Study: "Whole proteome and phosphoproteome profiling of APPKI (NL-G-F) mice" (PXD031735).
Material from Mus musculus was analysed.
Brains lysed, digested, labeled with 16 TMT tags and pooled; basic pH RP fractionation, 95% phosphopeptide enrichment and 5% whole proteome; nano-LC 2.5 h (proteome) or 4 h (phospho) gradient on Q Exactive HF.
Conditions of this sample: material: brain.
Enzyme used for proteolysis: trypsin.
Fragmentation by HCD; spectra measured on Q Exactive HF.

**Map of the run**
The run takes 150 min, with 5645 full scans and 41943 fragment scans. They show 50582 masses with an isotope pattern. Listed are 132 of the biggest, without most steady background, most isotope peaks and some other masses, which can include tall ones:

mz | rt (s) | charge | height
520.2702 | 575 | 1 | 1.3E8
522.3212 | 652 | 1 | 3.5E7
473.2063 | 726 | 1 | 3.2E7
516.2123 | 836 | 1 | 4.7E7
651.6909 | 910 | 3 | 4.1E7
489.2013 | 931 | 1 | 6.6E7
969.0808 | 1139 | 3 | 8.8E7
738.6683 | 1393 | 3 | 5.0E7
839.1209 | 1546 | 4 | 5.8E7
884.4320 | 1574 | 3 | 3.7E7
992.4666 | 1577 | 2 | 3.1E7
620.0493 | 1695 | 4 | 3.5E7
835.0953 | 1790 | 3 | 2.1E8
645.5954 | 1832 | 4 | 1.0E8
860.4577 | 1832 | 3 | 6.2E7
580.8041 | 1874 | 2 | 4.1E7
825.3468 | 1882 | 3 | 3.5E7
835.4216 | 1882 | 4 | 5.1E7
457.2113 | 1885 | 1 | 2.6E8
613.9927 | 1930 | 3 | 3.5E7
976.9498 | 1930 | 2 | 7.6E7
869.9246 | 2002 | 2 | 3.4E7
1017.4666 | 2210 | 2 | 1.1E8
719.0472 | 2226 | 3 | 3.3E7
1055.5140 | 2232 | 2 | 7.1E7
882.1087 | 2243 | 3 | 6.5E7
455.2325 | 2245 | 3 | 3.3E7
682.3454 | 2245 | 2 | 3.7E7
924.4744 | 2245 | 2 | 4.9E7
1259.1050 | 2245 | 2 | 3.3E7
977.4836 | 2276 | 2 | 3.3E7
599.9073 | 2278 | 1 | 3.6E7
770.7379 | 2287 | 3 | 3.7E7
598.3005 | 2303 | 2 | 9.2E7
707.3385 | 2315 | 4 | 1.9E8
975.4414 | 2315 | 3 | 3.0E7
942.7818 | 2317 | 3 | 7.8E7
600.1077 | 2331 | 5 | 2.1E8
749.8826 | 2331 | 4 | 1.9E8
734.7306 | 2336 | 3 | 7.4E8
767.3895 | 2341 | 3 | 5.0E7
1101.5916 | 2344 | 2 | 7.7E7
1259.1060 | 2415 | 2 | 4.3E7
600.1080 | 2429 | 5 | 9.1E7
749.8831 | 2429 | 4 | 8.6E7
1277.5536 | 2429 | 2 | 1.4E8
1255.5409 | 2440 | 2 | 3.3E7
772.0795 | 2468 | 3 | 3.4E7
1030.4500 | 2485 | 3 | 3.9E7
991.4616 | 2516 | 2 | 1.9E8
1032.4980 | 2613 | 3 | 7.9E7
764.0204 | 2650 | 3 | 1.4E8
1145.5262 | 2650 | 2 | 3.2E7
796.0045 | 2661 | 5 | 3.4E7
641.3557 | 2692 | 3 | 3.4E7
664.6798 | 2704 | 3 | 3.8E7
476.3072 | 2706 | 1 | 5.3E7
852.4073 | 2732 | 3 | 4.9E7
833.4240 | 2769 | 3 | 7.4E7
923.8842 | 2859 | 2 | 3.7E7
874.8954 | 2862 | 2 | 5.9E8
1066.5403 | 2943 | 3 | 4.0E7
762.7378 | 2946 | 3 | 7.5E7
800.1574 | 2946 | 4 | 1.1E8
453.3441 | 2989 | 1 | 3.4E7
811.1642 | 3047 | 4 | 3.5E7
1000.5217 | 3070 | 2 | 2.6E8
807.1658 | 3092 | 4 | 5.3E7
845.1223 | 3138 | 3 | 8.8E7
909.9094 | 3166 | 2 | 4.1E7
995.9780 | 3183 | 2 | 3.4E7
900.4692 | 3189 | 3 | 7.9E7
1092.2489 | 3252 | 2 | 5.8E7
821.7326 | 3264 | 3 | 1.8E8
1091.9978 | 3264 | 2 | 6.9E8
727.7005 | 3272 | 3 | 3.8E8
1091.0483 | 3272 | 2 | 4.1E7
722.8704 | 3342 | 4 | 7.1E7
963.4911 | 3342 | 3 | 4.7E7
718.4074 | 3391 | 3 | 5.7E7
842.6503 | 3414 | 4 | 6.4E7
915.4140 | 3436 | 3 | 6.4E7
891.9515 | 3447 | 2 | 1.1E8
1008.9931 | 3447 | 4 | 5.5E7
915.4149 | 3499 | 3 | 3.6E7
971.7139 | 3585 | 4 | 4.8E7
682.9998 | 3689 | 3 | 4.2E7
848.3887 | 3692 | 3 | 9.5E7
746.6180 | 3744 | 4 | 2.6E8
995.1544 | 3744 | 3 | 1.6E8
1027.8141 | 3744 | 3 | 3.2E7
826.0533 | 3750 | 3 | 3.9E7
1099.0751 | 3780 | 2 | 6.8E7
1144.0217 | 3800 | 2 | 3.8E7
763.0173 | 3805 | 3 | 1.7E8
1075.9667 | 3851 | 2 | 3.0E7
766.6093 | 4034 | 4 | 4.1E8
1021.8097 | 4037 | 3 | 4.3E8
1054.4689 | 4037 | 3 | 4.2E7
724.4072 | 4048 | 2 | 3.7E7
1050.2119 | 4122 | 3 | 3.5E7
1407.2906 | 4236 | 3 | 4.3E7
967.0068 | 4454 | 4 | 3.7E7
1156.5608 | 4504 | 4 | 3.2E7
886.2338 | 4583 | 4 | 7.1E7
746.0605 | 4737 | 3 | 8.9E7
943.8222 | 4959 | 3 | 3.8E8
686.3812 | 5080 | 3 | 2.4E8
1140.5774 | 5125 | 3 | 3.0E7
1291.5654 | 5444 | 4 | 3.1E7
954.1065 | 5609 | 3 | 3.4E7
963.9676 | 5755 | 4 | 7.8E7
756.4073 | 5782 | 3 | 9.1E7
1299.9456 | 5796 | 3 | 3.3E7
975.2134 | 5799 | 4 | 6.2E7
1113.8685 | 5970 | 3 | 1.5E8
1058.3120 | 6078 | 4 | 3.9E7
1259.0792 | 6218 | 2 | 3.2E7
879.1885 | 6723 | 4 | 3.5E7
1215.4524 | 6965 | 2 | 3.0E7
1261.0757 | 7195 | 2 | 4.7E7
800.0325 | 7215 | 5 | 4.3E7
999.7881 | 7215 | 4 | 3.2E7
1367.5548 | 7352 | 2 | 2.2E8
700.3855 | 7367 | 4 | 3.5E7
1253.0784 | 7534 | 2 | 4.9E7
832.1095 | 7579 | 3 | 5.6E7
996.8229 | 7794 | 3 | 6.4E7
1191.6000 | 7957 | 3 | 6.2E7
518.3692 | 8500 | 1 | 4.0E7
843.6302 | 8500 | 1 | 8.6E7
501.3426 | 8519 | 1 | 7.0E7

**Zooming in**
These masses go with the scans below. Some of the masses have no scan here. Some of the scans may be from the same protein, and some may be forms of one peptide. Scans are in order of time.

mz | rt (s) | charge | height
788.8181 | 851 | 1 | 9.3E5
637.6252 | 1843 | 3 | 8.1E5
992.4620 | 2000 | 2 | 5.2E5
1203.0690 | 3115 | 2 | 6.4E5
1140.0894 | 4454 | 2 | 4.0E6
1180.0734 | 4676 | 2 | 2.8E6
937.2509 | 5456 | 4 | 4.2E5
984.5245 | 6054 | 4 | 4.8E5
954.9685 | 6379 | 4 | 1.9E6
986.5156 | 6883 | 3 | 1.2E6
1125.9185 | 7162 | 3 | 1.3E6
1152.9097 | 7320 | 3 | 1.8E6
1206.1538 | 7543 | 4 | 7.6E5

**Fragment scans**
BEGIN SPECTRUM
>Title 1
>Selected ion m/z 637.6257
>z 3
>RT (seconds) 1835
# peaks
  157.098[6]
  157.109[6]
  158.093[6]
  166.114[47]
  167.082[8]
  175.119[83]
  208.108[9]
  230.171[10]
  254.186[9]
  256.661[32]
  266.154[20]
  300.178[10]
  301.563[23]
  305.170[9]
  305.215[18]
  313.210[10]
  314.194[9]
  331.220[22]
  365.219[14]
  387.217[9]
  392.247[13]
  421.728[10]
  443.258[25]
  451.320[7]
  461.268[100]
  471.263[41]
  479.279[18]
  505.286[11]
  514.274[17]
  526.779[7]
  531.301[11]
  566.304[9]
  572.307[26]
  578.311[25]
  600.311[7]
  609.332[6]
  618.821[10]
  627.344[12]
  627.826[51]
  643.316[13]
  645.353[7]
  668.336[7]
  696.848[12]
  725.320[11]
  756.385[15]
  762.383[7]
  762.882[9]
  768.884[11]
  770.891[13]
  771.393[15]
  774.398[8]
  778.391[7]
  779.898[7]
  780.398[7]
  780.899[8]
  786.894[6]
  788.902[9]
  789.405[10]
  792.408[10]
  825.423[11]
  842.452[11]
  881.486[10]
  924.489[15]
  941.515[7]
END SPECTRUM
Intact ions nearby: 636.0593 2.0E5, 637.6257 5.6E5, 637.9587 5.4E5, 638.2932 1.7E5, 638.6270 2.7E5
Ranked matches:
1) [TMTpro]-SS[Phospho]PSEVS[Phospho]LEAERR | 0.90
2) [TMTpro]-SSPS[Phospho]EVS[Phospho]LEAERR | 0.05
Fragment matches (first sequence): 157.109 (y1-H2O), 158.093 (y1-NH3), 166.114 (y2 2+), 175.119 (y1), 266.154 (y4 2+), 305.215 (intact tag), 313.210 (y2-H2O), 314.194 (y2-NH3), 331.220 (y2), 387.217 (y6 2+), 392.247 (b1), 421.728 (y7-H3PO4 2+), 461.268 (b2-H3PO4), 471.263 (y8-H3PO4 2+), 514.274 (y4-NH3), 531.301 (y4), 627.826 (y11-H3PO4 2+), 643.316 (y5-NH3), 645.353 (b4-H3PO4), 725.320 (b4-H2O), 774.398 (b5-H3PO4), 842.452 (y7-H3PO4), 941.515 (y8-H3PO4)

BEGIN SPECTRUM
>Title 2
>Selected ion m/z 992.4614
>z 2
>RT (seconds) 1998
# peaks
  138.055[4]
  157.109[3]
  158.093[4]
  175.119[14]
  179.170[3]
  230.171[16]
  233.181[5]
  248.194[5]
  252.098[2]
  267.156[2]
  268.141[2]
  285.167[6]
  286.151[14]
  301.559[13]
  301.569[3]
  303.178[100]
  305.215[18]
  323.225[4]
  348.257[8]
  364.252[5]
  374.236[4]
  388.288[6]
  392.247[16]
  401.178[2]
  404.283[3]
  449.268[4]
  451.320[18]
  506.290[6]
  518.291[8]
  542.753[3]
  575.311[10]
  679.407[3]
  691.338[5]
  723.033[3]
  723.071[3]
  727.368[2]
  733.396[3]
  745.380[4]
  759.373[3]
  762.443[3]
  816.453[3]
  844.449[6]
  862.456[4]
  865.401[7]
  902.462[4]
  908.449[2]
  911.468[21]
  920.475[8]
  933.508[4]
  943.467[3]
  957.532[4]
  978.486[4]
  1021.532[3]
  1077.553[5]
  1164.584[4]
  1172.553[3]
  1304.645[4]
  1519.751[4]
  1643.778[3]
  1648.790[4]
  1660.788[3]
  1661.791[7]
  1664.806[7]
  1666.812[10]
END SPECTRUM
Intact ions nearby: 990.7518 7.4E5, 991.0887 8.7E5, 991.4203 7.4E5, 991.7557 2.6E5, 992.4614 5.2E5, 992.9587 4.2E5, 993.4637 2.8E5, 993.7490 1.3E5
Ranked matches:
1) [TMTpro]-SGS[Phospho]GM[Oxidation]SVISSSSVDQR | 0.90
Fragment matches: 157.109 (y1-H2O), 158.093 (y1-NH3), 175.119 (y1), 285.167 (y2-H2O), 286.151 (y2-NH3), 303.178 (y2), 305.215 (intact tag), 364.252 (a1), 392.247 (b1), 401.178 (y3-NH3), 449.268 (b2), 518.291 (b3-H3PO4), 575.311 (b4-H3PO4), 691.338 (y6), 865.401 (y8), 908.449 (b7-H3PO4), 943.467 (p-H3PO4 2+), 978.486 (y9), 1021.532 (b8-H3PO4), 1077.553 (y10), 1164.584 (y11), 1304.645 (y13-CH4SO)

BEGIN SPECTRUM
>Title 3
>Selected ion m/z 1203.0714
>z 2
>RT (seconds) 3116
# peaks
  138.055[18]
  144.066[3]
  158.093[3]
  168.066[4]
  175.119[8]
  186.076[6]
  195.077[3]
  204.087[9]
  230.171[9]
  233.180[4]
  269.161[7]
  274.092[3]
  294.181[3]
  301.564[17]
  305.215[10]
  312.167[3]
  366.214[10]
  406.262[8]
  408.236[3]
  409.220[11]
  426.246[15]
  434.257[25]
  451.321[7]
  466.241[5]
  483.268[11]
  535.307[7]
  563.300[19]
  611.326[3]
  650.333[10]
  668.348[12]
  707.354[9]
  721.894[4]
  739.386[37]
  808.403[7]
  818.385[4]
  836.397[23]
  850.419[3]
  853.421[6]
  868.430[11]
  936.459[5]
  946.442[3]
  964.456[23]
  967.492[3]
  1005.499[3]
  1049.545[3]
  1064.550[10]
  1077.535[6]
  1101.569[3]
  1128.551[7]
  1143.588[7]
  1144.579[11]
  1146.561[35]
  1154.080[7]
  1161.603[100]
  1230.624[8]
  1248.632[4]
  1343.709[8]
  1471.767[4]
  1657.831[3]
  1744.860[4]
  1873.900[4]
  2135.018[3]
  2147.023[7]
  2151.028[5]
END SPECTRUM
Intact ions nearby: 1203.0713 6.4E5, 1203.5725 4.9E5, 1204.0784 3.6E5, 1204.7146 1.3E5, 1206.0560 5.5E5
Ranked matches:
1) [TMTpro]-EESGEQLS[Phospho]PPVEAGQGPPGR | 0.99
Fragment matches: 158.093 (y1-NH3), 175.119 (y1), 294.181 (internal PPV), 305.215 (intact tag), 312.167 (y3-NH3), 406.262 (a1), 408.236 (y4-H2O), 409.220 (y4-NH3), 426.246 (y4), 434.257 (b1), 466.241 (y5-NH3), 483.268 (y5), 535.307 (a2), 563.300 (b2), 611.326 (y6), 650.333 (b3), 668.348 (y7), 707.354 (b4), 739.386 (y8), 808.403 (a5), 818.385 (b5-H2O), 836.397 (b5), 850.419 (y9-H2O), 868.430 (y9), 936.459 (a6), 946.442 (b6-H2O), 964.456 (b6), 967.492 (y10), 1049.545 (a7), 1064.550 (y11), 1077.535 (b7), 1143.588 (y12-H2O), 1144.579 (y12-NH3), 1146.561 (b8-H3PO4), 1154.080 (p-H3PO4 2+), 1161.603 (y12), 1230.624 (y13-H3PO4), 1343.709 (y14-H3PO4), 1471.767 (y15-H3PO4), 1657.831 (y17-H3PO4), 1744.860 (y18-H3PO4), 1873.900 (y19-H3PO4)

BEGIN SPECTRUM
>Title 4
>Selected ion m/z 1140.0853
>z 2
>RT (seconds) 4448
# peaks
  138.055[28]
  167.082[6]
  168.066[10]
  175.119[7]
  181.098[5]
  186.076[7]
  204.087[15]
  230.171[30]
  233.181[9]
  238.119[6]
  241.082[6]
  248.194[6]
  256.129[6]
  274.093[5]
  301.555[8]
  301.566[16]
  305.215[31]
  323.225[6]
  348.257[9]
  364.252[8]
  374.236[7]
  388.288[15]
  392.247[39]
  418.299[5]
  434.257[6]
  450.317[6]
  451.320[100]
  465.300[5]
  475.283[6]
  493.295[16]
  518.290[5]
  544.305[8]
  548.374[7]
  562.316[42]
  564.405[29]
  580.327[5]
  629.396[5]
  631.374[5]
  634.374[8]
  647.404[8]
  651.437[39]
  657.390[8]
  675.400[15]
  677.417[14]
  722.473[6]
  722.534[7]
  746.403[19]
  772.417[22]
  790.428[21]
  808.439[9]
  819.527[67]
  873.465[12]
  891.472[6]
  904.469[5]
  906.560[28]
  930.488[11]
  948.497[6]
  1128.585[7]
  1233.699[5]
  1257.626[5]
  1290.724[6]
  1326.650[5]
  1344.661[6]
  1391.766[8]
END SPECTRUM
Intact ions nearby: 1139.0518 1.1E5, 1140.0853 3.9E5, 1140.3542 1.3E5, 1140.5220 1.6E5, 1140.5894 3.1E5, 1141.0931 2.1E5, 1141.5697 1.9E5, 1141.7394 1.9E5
Ranked matches:
1) [TMTpro]-STSIDT[Phospho]GPTESPASLK[TMTpro] | 0.65
2) [TMTpro]-STS[Phospho]IDTGPTESPASLK[TMTpro] | 0.30
Fragment matches (first sequence): 238.119 (internal GPT-H2O), 256.129 (internal GPT), 305.215 (intact tag), 364.252 (a1), 392.247 (b1), 451.320 (y1), 465.300 (a2), 475.283 (b2-H2O), 493.295 (b2), 562.316 (b3-H2O), 564.405 (y2), 580.327 (b3), 651.437 (y3), 675.400 (b4-H2O), 722.473 (y4), 790.428 (b5-H2O), 808.439 (b5), 819.527 (y5), 891.472 (b6-H3PO4), 906.560 (y6), 948.497 (b7-H3PO4), 1233.699 (y9), 1290.724 (y10)

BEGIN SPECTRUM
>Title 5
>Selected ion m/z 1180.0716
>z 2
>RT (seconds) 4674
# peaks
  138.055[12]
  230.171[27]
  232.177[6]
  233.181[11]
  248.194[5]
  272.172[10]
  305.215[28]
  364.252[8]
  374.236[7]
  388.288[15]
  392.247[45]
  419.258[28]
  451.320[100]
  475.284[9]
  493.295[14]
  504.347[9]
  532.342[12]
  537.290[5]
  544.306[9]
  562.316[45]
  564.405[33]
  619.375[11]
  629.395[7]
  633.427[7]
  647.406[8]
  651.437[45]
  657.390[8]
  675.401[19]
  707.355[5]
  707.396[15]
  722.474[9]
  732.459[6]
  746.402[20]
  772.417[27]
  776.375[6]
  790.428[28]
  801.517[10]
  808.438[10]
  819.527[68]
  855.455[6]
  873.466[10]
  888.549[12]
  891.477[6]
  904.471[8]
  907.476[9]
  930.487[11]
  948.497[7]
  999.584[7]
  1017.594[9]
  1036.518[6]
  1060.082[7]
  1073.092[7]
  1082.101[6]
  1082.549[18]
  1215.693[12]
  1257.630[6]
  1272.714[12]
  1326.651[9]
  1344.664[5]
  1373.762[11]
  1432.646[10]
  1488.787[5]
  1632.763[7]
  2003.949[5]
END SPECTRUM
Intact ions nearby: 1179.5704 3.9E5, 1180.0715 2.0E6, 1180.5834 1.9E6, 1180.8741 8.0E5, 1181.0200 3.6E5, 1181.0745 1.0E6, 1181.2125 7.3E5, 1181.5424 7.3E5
Ranked matches:
1) [TMTpro]-STS[Phospho]IDTGPTES[Phospho]PASLK[TMTpro] | 0.95
Fragment matches: 305.215 (intact tag), 364.252 (a1), 392.247 (b1), 451.320 (y1), 475.284 (b2-H2O), 493.295 (b2), 562.316 (b3-H3PO4), 564.405 (y2), 633.427 (y3-H2O), 651.437 (y3), 675.401 (b4-H3PO4), 722.474 (y4), 790.428 (b5-H3PO4), 801.517 (y5-H2O), 819.527 (y5), 888.549 (y6-H3PO4), 891.477 (b6-H3PO4), 948.497 (b7-H3PO4), 1017.594 (y7-H3PO4), 1215.693 (y9-H3PO4), 1272.714 (y10-H3PO4), 1373.762 (y11-H3PO4), 1488.787 (y12-H3PO4)

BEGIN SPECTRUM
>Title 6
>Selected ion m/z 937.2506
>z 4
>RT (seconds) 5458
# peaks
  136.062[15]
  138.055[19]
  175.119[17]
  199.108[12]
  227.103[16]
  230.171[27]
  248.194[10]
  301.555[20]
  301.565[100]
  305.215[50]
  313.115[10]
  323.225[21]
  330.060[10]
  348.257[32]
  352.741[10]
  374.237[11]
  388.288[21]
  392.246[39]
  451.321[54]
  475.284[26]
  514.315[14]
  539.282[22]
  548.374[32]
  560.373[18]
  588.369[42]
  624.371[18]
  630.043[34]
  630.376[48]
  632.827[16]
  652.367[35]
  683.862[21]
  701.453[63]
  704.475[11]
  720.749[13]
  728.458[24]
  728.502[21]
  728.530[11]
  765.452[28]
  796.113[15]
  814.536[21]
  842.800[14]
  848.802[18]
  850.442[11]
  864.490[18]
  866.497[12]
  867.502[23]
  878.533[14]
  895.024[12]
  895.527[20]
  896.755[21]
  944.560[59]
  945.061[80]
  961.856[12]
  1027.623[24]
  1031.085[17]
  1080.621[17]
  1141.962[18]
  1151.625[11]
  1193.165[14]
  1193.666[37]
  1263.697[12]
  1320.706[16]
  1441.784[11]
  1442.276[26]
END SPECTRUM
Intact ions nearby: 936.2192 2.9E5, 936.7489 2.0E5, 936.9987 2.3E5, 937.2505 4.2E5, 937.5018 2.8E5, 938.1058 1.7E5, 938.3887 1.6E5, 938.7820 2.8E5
Ranked matches:
1) [TMTpro]-SM[Oxidation]IILQDS[Phospho]APEVGDVPRPAPAATPPERPK[TMTpro] with an M+2 precursor | 0.90
Fragment matches: 305.215 (intact tag), 352.741 (y3 2+), 392.246 (b1), 451.321 (y1), 475.284 (b2-CH4SO), 514.315 (y6 2+), 539.282 (b2), 548.374 (y2), 588.369 (b3-CH4SO), 624.371 (a3), 630.043 (y15 3+), 630.376 (y15 3+ 13C), 652.367 (b3), 701.453 (b4-CH4SO), 704.475 (y3), 765.452 (b4), 814.536 (b5-CH4SO), 878.533 (b5), 895.024 (y14 2+), 895.527 (y14 2+ 13C), 944.560 (y15 2+), 945.061 (y15 2+ 13C), 1027.623 (y6), 1193.165 (y20 2+), 1193.666 (y20 2+ 13C), 1320.706 (y23-H3PO4 2+)

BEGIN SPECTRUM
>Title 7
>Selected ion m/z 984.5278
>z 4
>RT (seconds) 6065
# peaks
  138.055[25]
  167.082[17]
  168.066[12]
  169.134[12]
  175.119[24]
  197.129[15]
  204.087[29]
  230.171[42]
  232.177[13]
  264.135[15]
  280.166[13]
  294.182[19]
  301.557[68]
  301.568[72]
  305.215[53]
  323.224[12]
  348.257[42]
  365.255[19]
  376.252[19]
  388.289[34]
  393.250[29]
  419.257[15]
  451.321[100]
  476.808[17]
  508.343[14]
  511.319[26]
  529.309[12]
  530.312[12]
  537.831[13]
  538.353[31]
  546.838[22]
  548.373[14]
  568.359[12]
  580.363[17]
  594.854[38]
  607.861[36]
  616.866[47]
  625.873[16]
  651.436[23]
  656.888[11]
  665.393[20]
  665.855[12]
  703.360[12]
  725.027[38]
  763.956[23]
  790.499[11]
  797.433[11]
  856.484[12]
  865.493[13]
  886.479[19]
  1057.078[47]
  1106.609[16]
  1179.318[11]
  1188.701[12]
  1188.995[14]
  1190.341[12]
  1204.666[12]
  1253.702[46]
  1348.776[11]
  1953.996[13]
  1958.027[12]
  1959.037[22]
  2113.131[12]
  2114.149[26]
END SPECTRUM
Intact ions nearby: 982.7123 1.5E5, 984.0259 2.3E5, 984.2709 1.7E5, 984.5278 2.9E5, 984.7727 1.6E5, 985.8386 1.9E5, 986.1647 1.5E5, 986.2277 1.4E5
Ranked matches:
1) [TMTpro]-NK[TMTpro]TS[Phospho]AAS[Phospho]PPVVPSAEQPRPIVEEELSK[TMTpro] with an M+2 precursor | 0.80
2) [TMTpro]-NK[TMTpro]T[Phospho]SAAS[Phospho]PPVVPSAEQPRPIVEEELSK[TMTpro] with an M+2 precursor | 0.05
Fragment matches (first sequence): 294.182 (internal PPV), 305.215 (intact tag), 393.250 (internal PPVV), 419.257 (b1), 451.321 (y1), 476.808 (b3 2+), 511.319 (b4-H3PO4 2+), 538.353 (y2), 546.838 (b5-H3PO4 2+), 651.436 (y3), 665.855 (b7-H3PO4 2+), 856.484 (y12-NH3 2+), 1057.078 (y16 2+), 1106.609 (y17 2+), 1204.666 (y19 2+), 2113.131 (y16), 2114.149 (y16 13C)

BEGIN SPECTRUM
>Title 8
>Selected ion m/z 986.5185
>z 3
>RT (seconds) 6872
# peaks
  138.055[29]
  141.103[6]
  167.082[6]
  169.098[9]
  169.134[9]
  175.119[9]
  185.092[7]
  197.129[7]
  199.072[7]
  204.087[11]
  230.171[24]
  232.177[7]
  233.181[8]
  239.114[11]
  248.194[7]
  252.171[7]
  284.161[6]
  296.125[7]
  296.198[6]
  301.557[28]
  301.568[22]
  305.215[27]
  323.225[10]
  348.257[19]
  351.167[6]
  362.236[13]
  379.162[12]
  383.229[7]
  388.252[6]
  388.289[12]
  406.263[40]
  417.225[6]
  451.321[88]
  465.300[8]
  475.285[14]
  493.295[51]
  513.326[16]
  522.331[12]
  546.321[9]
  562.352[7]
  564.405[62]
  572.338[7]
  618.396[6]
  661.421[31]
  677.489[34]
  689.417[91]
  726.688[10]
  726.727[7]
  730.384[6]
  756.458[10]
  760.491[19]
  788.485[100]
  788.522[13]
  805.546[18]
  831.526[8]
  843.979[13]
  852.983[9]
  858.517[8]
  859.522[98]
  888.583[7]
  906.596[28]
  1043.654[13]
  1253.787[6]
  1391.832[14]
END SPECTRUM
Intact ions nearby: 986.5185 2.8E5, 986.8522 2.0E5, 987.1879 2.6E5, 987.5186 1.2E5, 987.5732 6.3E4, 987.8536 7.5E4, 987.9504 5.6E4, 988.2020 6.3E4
Ranked matches:
1) [TMTpro]-TSPVVAPTS[Phospho]EPSS[Phospho]PLHTQLLK[TMTpro] | 0.30
2) [TMTpro]-TSPVVAPTSEPS[Phospho]S[Phospho]PLHTQLLK[TMTpro] | 0.25
3) [TMTpro]-TSPVVAPT[Phospho]SEPSS[Phospho]PLHTQLLK[TMTpro] | 0.15
4) [TMTpro]-TSPVVAPTS[Phospho]EPS[Phospho]SPLHTQLLK[TMTpro] | 0.15
5) something unlisted | 0.15
Fragment matches (first sequence): 141.103 (internal AP-CO), 167.082 (internal SP-H2O), 169.098 (internal AP), 169.134 (internal PV-CO), 185.092 (internal SP), 197.129 (internal PV), 239.114 (internal HT), 284.161 (internal SPV), 296.198 (internal PVV), 305.215 (intact tag), 383.229 (internal SPVV), 406.263 (b1), 451.321 (y1), 465.300 (a2), 475.285 (b2-H2O), 493.295 (b2), 513.326 (y6-H2O 2+), 522.331 (y6 2+), 562.352 (a3), 564.405 (y2), 572.338 (b3-H2O), 618.396 (y8-H2O 2+), 661.421 (a4), 677.489 (y3), 689.417 (b4), 760.491 (a5), 788.485 (b5), 788.522 (y4-NH3), 805.546 (y4), 831.526 (a6), 859.522 (b6), 888.583 (y5-H2O), 906.596 (y5), 1043.654 (y6), 1253.787 (y8)

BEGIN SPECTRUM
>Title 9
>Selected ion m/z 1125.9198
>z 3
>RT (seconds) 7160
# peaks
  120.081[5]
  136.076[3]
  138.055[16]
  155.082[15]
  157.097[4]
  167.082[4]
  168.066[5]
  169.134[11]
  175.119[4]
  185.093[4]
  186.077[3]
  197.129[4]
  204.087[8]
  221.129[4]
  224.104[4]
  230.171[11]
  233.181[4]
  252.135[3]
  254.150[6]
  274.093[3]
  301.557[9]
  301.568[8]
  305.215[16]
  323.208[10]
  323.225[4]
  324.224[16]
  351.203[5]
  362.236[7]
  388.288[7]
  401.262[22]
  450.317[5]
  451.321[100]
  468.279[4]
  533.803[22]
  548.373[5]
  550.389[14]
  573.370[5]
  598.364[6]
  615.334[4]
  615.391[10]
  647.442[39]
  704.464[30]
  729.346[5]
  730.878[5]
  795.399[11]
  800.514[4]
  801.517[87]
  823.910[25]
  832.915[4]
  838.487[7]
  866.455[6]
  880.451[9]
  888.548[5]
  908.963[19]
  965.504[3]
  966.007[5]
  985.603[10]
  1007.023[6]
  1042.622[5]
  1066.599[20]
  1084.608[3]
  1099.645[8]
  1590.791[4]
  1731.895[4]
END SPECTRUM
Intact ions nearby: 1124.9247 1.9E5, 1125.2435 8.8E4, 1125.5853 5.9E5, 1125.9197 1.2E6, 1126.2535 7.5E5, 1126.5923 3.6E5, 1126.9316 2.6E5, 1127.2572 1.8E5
Ranked matches:
1) [TMTpro]-GPRPGS[Phospho]LDYSSGEGLGLTFGGPSPGPVK[TMTpro] with an M+1 precursor | 0.95
Fragment matches: 120.081 (immonium F), 136.076 (immonium Y), 155.082 (internal PG), 157.097 (internal PS-CO), 167.082 (internal PS-H2O), 169.134 (internal PV-CO), 185.093 (internal PS), 197.129 (internal PV), 252.135 (internal PGP), 254.150 (internal GPV), 305.215 (intact tag), 324.224 (y3 2+), 351.203 (internal PGPV), 362.236 (b1), 401.262 (y5 2+), 451.321 (y1), 533.803 (b8-H3PO4 2+), 550.389 (y2), 598.364 (b3-NH3), 615.334 (b9-H3PO4 2+), 615.391 (b3), 647.442 (y3), 704.464 (y4), 730.878 (b12-H3PO4 2+), 795.399 (b13-H3PO4 2+), 801.517 (y5), 823.910 (b14-H3PO4 2+), 838.487 (b6-H3PO4), 880.451 (b15-H3PO4 2+), 888.548 (y6), 908.963 (b16-H3PO4 2+), 965.504 (b17-H3PO4 2+), 966.007 (b17-H3PO4 2+ 13C), 985.603 (y7), 1042.622 (y8), 1066.599 (b8-H3PO4), 1099.645 (y9)

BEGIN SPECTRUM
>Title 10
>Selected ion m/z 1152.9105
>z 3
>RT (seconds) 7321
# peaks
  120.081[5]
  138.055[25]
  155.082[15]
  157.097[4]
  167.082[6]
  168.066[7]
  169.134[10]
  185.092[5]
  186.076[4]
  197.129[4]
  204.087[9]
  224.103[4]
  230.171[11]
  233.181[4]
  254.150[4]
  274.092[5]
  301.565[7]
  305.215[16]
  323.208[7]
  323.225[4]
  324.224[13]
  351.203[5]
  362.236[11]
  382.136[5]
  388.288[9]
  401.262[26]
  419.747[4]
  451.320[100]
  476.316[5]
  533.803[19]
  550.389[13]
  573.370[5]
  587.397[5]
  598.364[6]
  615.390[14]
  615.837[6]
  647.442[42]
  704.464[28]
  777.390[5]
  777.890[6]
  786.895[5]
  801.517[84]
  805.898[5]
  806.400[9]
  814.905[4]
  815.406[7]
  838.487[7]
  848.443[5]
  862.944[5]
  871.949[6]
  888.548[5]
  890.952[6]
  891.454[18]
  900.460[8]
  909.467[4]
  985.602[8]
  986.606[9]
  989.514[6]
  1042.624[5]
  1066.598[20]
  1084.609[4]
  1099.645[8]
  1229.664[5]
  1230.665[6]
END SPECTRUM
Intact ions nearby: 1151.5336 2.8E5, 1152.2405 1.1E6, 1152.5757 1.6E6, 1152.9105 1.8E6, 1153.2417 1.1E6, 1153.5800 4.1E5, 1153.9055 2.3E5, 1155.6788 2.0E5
Ranked matches:
1) [TMTpro]-GPRPGS[Phospho]LDYSS[Phospho]GEGLGLTFGGPSPGPVK[TMTpro] with an M+2 precursor | 0.35
2) [TMTpro]-GPRPGS[Phospho]LDYSSGEGLGLT[Phospho]FGGPSPGPVK[TMTpro] with an M+2 precursor | 0.30
3) [TMTpro]-GPRPGS[Phospho]LDYS[Phospho]SGEGLGLTFGGPSPGPVK[TMTpro] with an M+2 precursor | 0.30
Fragment matches (first sequence): 120.081 (immonium F), 155.082 (internal PG), 157.097 (internal PS-CO), 167.082 (internal PS-H2O), 169.134 (internal PV-CO), 185.092 (internal PS), 197.129 (internal PV), 254.150 (internal GPV), 305.215 (intact tag), 324.224 (y3 2+), 351.203 (internal PGPV), 362.236 (b1), 401.262 (y5 2+), 419.747 (b6-H3PO4 2+), 451.320 (y1), 533.803 (b8-H3PO4 2+), 550.389 (y2), 587.397 (a3), 598.364 (b3-NH3), 615.390 (b3), 647.442 (y3), 704.464 (y4), 801.517 (y5), 838.487 (b6-H3PO4), 888.548 (y6), 985.602 (y7), 986.606 (y7 13C), 1042.624 (y8), 1066.598 (b8-H3PO4), 1099.645 (y9), 1229.664 (b9-H3PO4), 1230.665 (b9-H3PO4 13C)

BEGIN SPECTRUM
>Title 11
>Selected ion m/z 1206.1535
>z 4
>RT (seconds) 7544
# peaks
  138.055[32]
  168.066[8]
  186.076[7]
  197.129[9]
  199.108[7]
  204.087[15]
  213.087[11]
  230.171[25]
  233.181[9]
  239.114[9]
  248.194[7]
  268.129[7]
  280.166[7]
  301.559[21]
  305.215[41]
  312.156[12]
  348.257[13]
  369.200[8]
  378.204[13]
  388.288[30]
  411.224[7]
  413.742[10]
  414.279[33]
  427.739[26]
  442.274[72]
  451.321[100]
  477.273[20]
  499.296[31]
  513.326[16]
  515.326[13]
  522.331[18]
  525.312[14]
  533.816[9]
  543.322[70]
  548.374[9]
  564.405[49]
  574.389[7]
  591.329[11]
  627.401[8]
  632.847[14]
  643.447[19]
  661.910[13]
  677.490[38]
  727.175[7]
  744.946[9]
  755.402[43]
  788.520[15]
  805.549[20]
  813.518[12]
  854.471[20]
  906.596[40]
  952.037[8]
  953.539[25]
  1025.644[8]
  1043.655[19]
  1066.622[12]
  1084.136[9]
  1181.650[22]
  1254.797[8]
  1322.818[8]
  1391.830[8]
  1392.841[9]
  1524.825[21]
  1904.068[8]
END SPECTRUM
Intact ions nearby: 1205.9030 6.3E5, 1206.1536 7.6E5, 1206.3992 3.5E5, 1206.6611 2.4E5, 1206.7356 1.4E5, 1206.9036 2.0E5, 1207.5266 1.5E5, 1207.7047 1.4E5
Ranked matches:
1) [TMTpro]-HTPDVVLDTLEPLK[TMTpro]TS[Phospho]PVVAPTSEPSS[Phospho]PLHTQLLK[TMTpro] with an M+2 precursor | 0.40
2) [TMTpro]-HTPDVVLDTLEPLK[TMTpro]TSPVVAPTSEPS[Phospho]S[Phospho]PLHTQLLK[TMTpro] with an M+2 precursor | 0.25
3) [TMTpro]-HTPDVVLDTLEPLK[TMTpro]TSPVVAPTS[Phospho]EPSS[Phospho]PLHTQLLK[TMTpro] with an M+2 precursor | 0.10
4) [TMTpro]-HTPDVVLDTLEPLK[TMTpro]TSPVVAPT[Phospho]SEPSS[Phospho]PLHTQLLK[TMTpro] with an M+2 precursor | 0.05
Fragment matches (first sequence): 197.129 (internal PV), 199.108 (internal TP), 213.087 (internal PD), 239.114 (internal HT), 305.215 (intact tag), 312.156 (internal PDV), 369.200 (b4-H2O 2+), 378.204 (b4 2+), 411.224 (internal PDVV), 414.279 (a1), 427.739 (b5 2+), 442.274 (b1), 451.321 (y1), 477.273 (b6 2+), 513.326 (y6-H2O 2+), 515.326 (a2), 522.331 (y6 2+), 525.312 (b2-H2O), 533.816 (b7 2+), 543.322 (b2), 564.405 (y2), 591.329 (b8 2+), 627.401 (y8 2+), 632.847 (b9-H2O 2+), 643.447 (internal PLK[TMTpro]), 661.910 (y9-H3PO4 2+), 677.490 (y3), 755.402 (b4), 788.520 (y4-NH3), 805.549 (y4), 854.471 (b5), 906.596 (y5), 953.539 (b6), 1025.644 (y6-H2O), 1043.655 (y6), 1066.622 (b7), 1084.136 (b14 2+), 1181.650 (b8), 1322.818 (y9-H3PO4), 1524.825 (b11)

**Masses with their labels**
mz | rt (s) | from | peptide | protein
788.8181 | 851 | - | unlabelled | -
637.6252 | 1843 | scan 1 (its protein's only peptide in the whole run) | [TMTpro]-SS[Phospho]PSEVS[Phospho]LEAERR (site uncertain) | Tmem63c (rests on one peptide)
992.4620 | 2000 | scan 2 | [TMTpro]-SGS[Phospho]GM[Oxidation]SVISSSSVDQR | Itsn1
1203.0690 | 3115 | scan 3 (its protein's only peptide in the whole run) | [TMTpro]-EESGEQLS[Phospho]PPVEAGQGPPGR | Zbtb16 (rests on one peptide)
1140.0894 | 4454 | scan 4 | [TMTpro]-STSIDT[Phospho]GPTESPASLK[TMTpro] (site uncertain) | Itsn1
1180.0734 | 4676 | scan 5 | [TMTpro]-STS[Phospho]IDTGPTES[Phospho]PASLK[TMTpro] | Itsn1
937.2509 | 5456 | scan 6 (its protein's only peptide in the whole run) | [TMTpro]-SM[Oxidation]IILQDS[Phospho]APEVGDVPRPAPAATPPERPK[TMTpro] with an M+2 precursor | Shank3 (rests on one peptide)
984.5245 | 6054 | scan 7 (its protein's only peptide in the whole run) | [TMTpro]-NK[TMTpro]TS[Phospho]AAS[Phospho]PPVVPSAEQPRPIVEEELSK[TMTpro] with an M+2 precursor (site uncertain) | Ppp1r2 (rests on one peptide)
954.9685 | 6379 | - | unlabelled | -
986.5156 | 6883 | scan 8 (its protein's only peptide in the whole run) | [TMTpro]-TSPVVAPTS[Phospho]EPSS[Phospho]PLHTQLLK[TMTpro] (site uncertain) | Srgap2 (rests on one peptide)
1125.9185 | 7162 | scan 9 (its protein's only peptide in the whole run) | [TMTpro]-GPRPGS[Phospho]LDYSSGEGLGLTFGGPSPGPVK[TMTpro] with an M+1 precursor | Shank3 (rests on one peptide)
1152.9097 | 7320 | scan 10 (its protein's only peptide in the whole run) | [TMTpro]-GPRPGS[Phospho]LDYSS[Phospho]GEGLGLTFGGPSPGPVK[TMTpro] with an M+2 precursor (site uncertain) | Shank3 (rests on one peptide)
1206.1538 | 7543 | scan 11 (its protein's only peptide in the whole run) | [TMTpro]-HTPDVVLDTLEPLK[TMTpro]TS[Phospho]PVVAPTSEPSS[Phospho]PLHTQLLK[TMTpro] with an M+2 precursor (site uncertain) | Srgap2 (rests on one peptide)

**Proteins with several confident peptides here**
- Scans 2, 4 and 5: 2 peptides of Intersectin-1 (Itsn1, Q9Z0R4). These scans cover residues 313-328 and 969-984 of its 1714 residues.
- Scans 6, 9 and 10: 2 peptides of SH3 and multiple ankyrin repeat domains protein 3 (Shank3, Q4ACU6). These scans cover residues 890-918 and 990-1017 of its 1730 residues.
- Scans 8 and 11: 2 peptides of SLIT-ROBO Rho GTPase-activating protein 2 (Srgap2, Q91Z67). These scans cover residues 968-1002 of its 1071 residues.